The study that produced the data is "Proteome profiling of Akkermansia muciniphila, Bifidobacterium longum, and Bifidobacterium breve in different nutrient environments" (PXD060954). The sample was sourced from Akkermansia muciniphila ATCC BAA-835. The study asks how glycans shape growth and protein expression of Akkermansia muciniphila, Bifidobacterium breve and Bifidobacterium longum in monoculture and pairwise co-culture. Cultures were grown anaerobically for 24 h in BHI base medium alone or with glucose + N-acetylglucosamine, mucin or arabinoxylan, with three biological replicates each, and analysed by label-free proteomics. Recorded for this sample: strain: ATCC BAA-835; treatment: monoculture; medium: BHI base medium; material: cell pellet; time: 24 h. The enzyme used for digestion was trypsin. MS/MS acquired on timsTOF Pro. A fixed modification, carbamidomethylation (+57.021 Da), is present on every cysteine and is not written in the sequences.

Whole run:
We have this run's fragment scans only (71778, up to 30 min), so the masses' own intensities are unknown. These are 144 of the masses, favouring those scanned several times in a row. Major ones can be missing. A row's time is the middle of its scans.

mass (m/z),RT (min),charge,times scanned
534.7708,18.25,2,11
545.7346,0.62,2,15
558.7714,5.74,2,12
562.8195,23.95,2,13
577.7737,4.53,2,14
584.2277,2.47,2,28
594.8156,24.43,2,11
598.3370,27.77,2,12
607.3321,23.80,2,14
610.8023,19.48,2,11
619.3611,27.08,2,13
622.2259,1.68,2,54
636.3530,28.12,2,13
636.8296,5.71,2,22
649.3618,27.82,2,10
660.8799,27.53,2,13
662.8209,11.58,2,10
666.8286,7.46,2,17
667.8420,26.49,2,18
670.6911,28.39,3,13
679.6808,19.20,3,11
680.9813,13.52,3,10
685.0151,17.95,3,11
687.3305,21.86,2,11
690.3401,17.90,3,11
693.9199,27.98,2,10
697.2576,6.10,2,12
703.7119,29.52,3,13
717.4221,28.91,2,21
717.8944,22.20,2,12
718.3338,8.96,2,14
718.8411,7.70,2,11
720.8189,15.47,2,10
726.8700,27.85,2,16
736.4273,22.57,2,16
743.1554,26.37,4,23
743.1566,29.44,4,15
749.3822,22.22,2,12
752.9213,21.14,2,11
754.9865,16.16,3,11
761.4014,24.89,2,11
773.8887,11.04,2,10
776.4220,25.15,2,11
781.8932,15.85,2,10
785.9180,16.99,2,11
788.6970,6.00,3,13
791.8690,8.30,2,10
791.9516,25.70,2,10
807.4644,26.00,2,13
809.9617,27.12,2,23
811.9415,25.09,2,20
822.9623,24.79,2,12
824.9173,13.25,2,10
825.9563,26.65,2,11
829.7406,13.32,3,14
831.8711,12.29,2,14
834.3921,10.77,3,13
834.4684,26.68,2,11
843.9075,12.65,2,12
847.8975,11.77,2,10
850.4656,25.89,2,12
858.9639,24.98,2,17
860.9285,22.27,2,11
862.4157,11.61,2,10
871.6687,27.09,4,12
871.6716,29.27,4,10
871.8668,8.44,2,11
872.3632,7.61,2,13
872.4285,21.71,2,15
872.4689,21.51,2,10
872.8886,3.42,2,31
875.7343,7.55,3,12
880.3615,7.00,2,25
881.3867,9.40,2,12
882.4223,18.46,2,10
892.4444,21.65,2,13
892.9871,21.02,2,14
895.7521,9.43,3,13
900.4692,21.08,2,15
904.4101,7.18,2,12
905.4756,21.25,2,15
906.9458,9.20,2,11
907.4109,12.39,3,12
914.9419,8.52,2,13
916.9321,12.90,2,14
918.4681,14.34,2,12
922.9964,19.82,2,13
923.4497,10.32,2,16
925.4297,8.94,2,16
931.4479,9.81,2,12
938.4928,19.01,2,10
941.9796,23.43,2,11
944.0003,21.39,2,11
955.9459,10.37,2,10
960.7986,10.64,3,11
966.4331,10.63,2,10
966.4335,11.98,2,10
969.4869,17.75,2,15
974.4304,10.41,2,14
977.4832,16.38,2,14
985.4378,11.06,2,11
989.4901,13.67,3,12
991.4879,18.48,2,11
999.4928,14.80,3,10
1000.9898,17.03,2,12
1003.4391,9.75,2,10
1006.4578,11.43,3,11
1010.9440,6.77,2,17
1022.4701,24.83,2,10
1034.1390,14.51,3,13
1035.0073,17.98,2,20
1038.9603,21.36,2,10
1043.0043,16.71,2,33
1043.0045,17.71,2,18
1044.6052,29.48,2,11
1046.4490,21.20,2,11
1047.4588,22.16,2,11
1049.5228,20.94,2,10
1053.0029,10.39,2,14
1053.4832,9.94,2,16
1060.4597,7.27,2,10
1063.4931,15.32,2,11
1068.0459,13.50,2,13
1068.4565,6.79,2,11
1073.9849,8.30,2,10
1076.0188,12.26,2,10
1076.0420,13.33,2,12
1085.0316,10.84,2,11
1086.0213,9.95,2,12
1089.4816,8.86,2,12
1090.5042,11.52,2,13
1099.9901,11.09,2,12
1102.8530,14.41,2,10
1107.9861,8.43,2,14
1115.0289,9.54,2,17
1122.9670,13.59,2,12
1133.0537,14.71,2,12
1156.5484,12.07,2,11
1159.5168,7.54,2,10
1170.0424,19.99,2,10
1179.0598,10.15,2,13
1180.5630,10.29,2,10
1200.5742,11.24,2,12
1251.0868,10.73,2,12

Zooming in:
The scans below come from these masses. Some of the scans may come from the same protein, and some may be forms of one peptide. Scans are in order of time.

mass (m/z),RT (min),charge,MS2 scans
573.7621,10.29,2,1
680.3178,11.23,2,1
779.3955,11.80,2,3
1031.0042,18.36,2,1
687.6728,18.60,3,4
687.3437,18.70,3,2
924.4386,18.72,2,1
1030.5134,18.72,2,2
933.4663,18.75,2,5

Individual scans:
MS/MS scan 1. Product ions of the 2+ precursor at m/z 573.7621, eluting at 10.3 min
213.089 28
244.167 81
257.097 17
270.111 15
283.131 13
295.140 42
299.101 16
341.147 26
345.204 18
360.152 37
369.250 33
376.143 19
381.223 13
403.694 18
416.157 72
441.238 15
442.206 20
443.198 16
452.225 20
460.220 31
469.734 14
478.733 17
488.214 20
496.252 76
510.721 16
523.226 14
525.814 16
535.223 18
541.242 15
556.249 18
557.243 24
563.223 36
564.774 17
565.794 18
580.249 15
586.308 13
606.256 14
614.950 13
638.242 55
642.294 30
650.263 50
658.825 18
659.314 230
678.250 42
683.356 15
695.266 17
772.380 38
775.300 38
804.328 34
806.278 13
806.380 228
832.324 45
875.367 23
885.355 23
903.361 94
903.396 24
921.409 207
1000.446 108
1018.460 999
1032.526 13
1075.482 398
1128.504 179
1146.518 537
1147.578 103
Marked peaks: 1018.460 is y8; 1146.518 is prec; 1075.482 is y9; 659.314 is y5; 806.380 is y6; 921.409 is y7; 1000.446 is y8-H2O; 903.361 is b8; 244.167 is y2; 496.252 is y4; 416.157 is internal YDH; 638.242 is internal PDFYD; 775.300 is internal PDFYDH; 360.152 is internal PDF; 563.223 is internal FYDH; 460.220 is a5; 341.147 is b4; 903.396 is y7-H2O; 885.355 is b8-H2O; 875.367 is a8; 488.214 is b5; 403.694 is y6(2+); 270.111 is internal GPD; 381.223 is y3
Matches: {"AGPDFYDHPK": "99%"}

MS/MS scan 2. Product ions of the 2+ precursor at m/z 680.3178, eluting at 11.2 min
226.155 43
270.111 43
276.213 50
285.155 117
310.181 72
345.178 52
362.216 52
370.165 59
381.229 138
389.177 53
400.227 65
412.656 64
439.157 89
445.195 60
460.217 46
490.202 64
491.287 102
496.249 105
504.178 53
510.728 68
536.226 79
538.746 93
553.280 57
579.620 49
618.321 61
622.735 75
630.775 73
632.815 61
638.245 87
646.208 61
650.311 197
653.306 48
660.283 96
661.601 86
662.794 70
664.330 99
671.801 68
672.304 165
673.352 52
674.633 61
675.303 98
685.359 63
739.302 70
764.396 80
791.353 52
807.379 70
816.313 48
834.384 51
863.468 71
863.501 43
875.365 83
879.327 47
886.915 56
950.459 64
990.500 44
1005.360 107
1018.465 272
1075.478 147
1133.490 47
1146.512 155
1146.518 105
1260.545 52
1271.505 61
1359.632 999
Relative to scan 1, the neutral mass is about 213.11 Da heavier. The peaks in common include scan 1's y3, y4, y8 and y9.
Marked peaks: 1359.632 is prec; 1018.465 is y8; 1075.478 is y9; 381.229 is y3; 285.155 is b3; 496.249 is y4; 1146.518 is y10; 630.775 is y11(2+); 671.801 is prec-NH3(2+); 1260.545 is y11; 226.155 is y2-H2O
Matches: {"VNAGPDFYDHPK": "99%"}

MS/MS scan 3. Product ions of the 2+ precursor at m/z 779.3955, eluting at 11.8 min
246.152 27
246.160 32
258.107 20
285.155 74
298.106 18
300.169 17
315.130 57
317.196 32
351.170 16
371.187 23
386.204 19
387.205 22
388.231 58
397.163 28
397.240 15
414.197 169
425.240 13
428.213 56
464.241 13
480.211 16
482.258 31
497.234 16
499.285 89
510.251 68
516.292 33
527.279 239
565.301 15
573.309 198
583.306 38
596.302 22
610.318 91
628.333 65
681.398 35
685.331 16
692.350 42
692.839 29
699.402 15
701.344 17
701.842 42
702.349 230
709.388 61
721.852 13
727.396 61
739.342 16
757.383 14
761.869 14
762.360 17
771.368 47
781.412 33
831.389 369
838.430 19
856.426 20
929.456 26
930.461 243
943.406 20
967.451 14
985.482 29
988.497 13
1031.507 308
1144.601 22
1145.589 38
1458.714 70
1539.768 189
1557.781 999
Marked peaks: 1557.781 is prec; 831.389 is y8; 1031.507 is y10; 930.461 is y9; 527.279 is b5; 702.349 is y7; 573.309 is y6; 414.197 is b4; 610.318 is b6-H2O; 499.285 is a5; 285.155 is b3; 1458.714 is y14; 510.251 is b5-NH3; 628.333 is b6; 709.388 is b7-H2O; 727.396 is b7; 388.231 is y4; 315.130 is internal GQE; 428.213 is internal GQEL; 692.350 is y13-H2O(2+); 516.292 is y5; 246.160 is y2; 317.196 is y3; 985.482 is b9; 692.839 is y13-NH3(2+); 1144.601 is y11; 856.426 is b8; 258.107 is internal QE; 838.430 is b8-H2O; 386.204 is a4; 300.169 is y3-NH3; 701.344 is y13(2+); 685.331 is y7-NH3; 699.402 is a7
Matches: {"VGQELTVEEGQAAAR": "99%"}

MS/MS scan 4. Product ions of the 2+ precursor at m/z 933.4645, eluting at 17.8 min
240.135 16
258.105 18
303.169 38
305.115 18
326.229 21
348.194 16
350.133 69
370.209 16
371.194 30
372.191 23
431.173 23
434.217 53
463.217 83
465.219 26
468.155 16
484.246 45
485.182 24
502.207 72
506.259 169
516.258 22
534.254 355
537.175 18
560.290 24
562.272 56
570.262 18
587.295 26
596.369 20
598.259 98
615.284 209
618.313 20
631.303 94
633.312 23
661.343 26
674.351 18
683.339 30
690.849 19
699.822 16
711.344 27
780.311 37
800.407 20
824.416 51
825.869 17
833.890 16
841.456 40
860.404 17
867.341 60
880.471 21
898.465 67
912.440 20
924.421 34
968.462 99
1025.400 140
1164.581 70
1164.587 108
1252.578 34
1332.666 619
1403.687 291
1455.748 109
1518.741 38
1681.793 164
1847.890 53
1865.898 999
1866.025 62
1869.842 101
Marked peaks: 1332.666 is y12; 534.254 is b5; 506.259 is a5; 1681.793 is y15; 968.462 is y8; 631.303 is b6; 463.217 is b4; 1164.581 is y10; 350.133 is internal YDA; 898.465 is b9; 562.272 is y4; 434.217 is y3; 824.416 is y6; 1518.741 is y14; 661.343 is y5; 618.313 is y11(2+); 240.135 is internal APA; 348.194 is b3
Matches: {"AIYDAPAPVGSYVQCVR": "99%"}

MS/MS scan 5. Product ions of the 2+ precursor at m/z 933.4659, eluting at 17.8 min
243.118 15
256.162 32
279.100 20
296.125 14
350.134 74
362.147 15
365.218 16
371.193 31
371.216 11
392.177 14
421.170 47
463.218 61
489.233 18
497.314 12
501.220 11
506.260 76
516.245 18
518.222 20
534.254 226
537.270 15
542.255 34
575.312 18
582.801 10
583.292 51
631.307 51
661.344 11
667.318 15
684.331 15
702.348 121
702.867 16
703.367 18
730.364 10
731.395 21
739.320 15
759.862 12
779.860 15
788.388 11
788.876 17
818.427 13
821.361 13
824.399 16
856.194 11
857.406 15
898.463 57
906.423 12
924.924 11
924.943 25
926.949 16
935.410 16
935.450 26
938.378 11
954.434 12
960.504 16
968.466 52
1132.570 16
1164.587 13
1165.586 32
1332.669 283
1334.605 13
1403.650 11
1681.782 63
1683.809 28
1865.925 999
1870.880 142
The same precursor as scan 4 and at about the same time. Shared peaks include scan 4's b6, b9, y5, y6, y8, y10, y12 and y15.
Marked peaks: 1865.925 is prec; 1332.669 is y12; 534.254 is b5; 702.348 is b7; 506.260 is a5; 350.134 is internal YDA; 1681.782 is y15; 463.218 is b4; 898.463 is b9; 968.466 is y8; 631.307 is b6; 924.943 is prec-NH3(2+); 516.245 is b5-H2O; 365.218 is internal PAPV; 824.399 is y6; 684.331 is b7-H2O; 1164.587 is y10; 759.862 is y14(2+); 661.344 is y5; 582.801 is y10(2+)
Matches: {"AIYDAPAPVGSYVQCVR": "99%"}

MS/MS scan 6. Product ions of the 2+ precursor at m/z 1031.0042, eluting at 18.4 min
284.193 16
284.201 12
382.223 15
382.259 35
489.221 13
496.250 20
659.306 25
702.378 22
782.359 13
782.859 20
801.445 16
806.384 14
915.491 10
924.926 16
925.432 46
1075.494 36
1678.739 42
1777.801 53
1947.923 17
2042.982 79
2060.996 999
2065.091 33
Compared with scan 1, this peptide measures about 914.48 Da heavier. Recurring here: scan 1's y4, y5, y6 and y9.
Marked peaks: 2060.996 is prec; 1777.801 is y16; 1678.739 is y15; 1075.494 is y9; 659.306 is y5; 702.378 is b7; 782.859 is y14(2+) isotope; 496.250 is y4; 1947.923 is y18; 801.445 is b8; 284.193 is b3; 924.926 is y17(2+); 806.384 is y6; 782.359 is y14(2+); 915.491 is b9
Matches: {"IVAVN[Deamidated]GFVNAGPDFYDHPK": "98%"}

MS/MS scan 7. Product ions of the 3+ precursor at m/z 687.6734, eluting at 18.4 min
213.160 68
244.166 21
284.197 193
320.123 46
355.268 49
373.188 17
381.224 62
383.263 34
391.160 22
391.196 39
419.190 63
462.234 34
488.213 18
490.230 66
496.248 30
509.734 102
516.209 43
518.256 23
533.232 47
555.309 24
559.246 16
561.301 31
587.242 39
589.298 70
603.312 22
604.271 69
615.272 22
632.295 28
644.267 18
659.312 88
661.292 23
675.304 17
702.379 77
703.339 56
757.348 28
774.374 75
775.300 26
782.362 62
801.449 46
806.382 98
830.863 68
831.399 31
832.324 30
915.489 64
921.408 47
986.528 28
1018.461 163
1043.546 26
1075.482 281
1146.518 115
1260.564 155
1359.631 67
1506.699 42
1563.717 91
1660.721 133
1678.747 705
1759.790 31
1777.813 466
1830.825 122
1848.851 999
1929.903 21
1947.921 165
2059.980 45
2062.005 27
Same neutral mass as scan 6, at another charge and at about the same time. Shared peaks include scan 6's y4, y5, y6, y9, y14(2+), y15, y16 and y18.
Marked peaks: 1848.851 is y17; 1678.747 is y15; 1777.813 is y16; 1075.482 is y9; 284.197 is b3; 1947.921 is y18; 1018.461 is y8; 1260.564 is y11; 1660.721 is y15-H2O; 1830.825 is y17-H2O; 1146.518 is y10; 509.734 is y8(2+); 806.382 is y6; 1563.717 is y14; 659.312 is y5; 702.379 is b7; 213.160 is b2; 1359.631 is y12; 915.489 is b9; 419.190 is internal VN[Deamidated]GF; 782.362 is y14(2+); 381.224 is y3; 355.268 is a4; 921.408 is y7; 801.449 is b8; 320.123 is internal N[Deamidated]GF; 1506.699 is y13; 383.263 is b4; 1759.790 is y16-H2O; 496.248 is y4; 986.528 is b10; 775.300 is internal PDFYDH; 1043.546 is b11; 555.309 is b6; 1929.903 is y18-H2O; 244.166 is y2
Matches: {"IVAVN[Deamidated]GFVNAGPDFYDHPK": "99%"}

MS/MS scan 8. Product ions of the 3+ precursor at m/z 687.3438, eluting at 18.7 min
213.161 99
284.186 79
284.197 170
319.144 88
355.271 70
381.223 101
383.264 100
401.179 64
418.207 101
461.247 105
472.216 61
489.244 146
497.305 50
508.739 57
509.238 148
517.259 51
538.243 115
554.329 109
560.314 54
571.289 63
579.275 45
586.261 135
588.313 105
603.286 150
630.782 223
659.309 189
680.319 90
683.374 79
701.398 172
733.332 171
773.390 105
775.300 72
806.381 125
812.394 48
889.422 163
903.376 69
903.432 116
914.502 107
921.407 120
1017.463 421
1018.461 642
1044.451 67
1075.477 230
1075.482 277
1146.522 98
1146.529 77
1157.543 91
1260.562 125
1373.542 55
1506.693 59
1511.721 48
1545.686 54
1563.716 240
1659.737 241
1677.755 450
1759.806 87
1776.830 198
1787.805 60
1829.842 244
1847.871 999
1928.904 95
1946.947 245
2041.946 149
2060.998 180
Against scan 6, the neutral mass is about 0.98 Da lighter. Shared peaks include scan 6's b3, y5, y6 and y9. Moved by the same mass: that scan's b7 to 701.398, b9 to 914.502, y15 to 1677.755, y16 to 1776.830, y18 to 1946.947.
Marked peaks: 1847.871 is y17; 1018.461 is y8; 1677.755 is y15; 1075.482 is y9; 1946.947 is y18; 1829.842 is y17-H2O; 1659.737 is y15-H2O; 1563.716 is y14; 630.782 is y11(2+); 1776.830 is y16; 659.309 is y5; 701.398 is b7; 284.197 is b3; 1260.562 is y11; 806.381 is y6; 921.407 is y7; 538.243 is y9(2+); 554.329 is b6; 914.502 is b9; 418.207 is internal VNGF; 381.223 is y3; 383.264 is b4; 213.161 is b2; 1146.522 is y10; 1928.904 is y18-H2O; 680.319 is y12(2+); 1759.806 is y16-NH3; 775.300 is internal PDFYDH; 355.271 is a4; 1506.693 is y13; 497.305 is b5
Matches: {"IVAVNGFVNAGPDFYDHPK": "99%"}

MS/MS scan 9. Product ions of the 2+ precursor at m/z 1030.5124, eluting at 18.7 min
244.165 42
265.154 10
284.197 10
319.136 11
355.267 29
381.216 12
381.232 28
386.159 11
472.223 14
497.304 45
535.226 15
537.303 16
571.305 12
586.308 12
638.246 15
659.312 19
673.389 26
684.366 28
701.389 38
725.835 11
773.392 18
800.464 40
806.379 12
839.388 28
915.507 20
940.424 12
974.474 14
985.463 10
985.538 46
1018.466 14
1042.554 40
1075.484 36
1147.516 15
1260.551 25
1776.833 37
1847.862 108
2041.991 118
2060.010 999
The same neutral mass as scan 8, at another charge and at about the same time. The peaks in common include scan 8's y3, y5, y6, y8, y9, y11, y16 and y17.
Marked peaks: 2060.010 is prec; 1847.862 is y17; 985.538 is b10; 497.304 is b5; 244.165 is y2; 1042.554 is b11; 800.464 is b8; 701.389 is b7; 1776.833 is y16; 1075.484 is y9; 381.232 is y3; 839.388 is y15(2+); 684.366 is b7-NH3; 1260.551 is y11; 659.312 is y5; 537.303 is b6-NH3; 638.246 is internal PDFYD; 1018.466 is y8; 806.379 is y6; 319.136 is internal NGF; 284.197 is b3
Matches: {"IVAVNGFVNAGPDFYDHPK": "99%"}

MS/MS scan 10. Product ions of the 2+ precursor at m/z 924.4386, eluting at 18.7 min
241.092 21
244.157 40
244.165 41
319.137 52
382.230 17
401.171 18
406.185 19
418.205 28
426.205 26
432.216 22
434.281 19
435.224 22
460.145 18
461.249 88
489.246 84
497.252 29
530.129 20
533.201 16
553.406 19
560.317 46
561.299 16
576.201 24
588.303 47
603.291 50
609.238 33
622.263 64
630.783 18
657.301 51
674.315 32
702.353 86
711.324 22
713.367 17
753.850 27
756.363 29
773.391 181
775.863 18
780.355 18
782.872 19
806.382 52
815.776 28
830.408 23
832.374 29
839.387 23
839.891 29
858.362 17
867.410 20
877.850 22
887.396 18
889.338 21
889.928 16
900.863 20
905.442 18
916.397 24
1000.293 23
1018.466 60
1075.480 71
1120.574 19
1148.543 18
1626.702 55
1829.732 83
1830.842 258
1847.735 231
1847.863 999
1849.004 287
Against scan 8, this peptide measures about 212.15 Da lighter. The peaks in common include that scan's y6, y8, y9 and y11(2+). Moved by the same mass: scan 8's b7 to 489.246 (b5 here), b9 to 702.353 (b7 here).
Marked peaks: 1847.863 is prec; 773.391 is b8; 461.249 is a5; 702.353 is b7; 489.246 is b5; 1075.480 is y9; 622.263 is y11-NH3(2+); 1018.466 is y8; 806.382 is y6; 319.137 is internal NGF; 588.303 is b6; 560.317 is a6; 244.165 is y2; 839.891 is y15(2+) isotope; 756.363 is b8-NH3; 418.205 is internal VNGF; 753.850 is y13(2+); 839.387 is y15(2+); 830.408 is b9; 630.783 is y11(2+)
Matches: {"AVNGFVNAGPDFYDHPK": "99%"}

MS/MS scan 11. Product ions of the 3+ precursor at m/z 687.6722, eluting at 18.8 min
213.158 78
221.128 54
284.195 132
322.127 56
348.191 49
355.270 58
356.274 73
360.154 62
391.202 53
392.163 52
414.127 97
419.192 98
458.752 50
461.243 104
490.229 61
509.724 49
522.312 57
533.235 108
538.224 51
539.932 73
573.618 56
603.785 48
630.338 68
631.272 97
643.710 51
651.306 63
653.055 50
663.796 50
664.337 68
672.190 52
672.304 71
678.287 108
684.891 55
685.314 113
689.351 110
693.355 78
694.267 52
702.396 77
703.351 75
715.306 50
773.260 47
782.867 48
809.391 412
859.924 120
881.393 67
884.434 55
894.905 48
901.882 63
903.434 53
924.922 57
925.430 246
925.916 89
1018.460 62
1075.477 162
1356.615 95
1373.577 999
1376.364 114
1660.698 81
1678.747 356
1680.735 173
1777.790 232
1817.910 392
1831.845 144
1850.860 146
Marked peaks: 1678.747 is y15; 1777.790 is y16; 1075.477 is y9; 1831.845 is y17-NH3; 284.195 is b3; 419.192 is internal GFVN[Deamidated]; 631.272 is y11(2+); 1660.698 is y15-H2O; 213.158 is b2; 672.304 is y12-NH3(2+); 360.154 is internal PDF; 1018.460 is y8; 924.922 is y17(2+); 509.724 is y8(2+)
Matches: {"IVAVNGFVN[Deamidated]AGPDFYDHPK": "40%", "IVAVN[Deamidated]GFVNAGPDFYDHPK": "40%"}

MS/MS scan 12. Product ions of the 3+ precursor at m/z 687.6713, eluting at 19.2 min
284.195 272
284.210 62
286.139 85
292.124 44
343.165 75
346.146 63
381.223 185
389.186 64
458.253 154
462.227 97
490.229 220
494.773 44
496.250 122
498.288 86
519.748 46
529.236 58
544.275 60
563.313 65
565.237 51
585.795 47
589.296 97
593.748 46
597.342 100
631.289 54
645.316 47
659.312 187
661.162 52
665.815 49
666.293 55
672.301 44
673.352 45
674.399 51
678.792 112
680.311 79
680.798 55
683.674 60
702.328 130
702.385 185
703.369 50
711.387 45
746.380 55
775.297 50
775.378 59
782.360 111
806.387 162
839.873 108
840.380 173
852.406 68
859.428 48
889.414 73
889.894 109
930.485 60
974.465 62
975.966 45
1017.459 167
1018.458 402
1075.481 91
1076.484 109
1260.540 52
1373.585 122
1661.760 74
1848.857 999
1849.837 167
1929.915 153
The same neutral mass as scan 6, in a different charge state. The peaks in common include scan 6's b3, b7, y4, y5, y6, y9 and y14(2+).
Marked peaks: 1848.857 is y17; 1018.458 is y8; 284.195 is b3; 659.312 is y5; 381.223 is y3; 702.385 is b7; 840.380 is y15(2+) isotope; 806.387 is y6; 1929.915 is y18-H2O; 496.250 is y4; 782.360 is y14(2+); 1076.484 is y9 isotope; 839.873 is y15(2+); 1075.481 is y9; 498.288 is b5; 286.139 is internal AVN[Deamidated]; 680.311 is y12(2+); 889.414 is y16(2+); 974.465 is y18(2+); 529.236 is y9-H2O(2+); 1260.540 is y11; 775.297 is internal PDFYDH
Matches: {"IVAVN[Deamidated]GFVNAGPDFYDHPK": "99%"}

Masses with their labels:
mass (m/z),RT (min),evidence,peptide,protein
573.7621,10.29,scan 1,AGPDFYDHPK,Endoribonuclease L-PSP (B2UMG7)
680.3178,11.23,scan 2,VNAGPDFYDHPK,Endoribonuclease L-PSP (B2UMG7)
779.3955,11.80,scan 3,VGQELTVEEGQAAAR,Endoribonuclease L-PSP (B2UMG7)
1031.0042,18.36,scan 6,IVAVN[Deamidated]GFVNAGPDFYDHPK,Endoribonuclease L-PSP (B2UMG7)
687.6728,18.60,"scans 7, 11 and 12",IVAVN[Deamidated]GFVNAGPDFYDHPK,Endoribonuclease L-PSP (B2UMG7)
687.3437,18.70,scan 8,IVAVNGFVNAGPDFYDHPK,Endoribonuclease L-PSP (B2UMG7)
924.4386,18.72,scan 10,AVNGFVNAGPDFYDHPK,Endoribonuclease L-PSP (B2UMG7)
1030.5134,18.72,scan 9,IVAVNGFVNAGPDFYDHPK,Endoribonuclease L-PSP (B2UMG7)
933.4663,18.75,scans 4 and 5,AIYDAPAPVGSYVQCVR,Endoribonuclease L-PSP (B2UMG7)

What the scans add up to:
- Scans 1, 2, 3, 4, 5, 6, 7, 8, 9, 10 and 12: 6 peptides of Endoribonuclease L-PSP (Amuc_1705, B2UMG7). These scans cover residues 17-33, 56-70 and 93-111 of its 156 residues. Scan 11 may belong here too.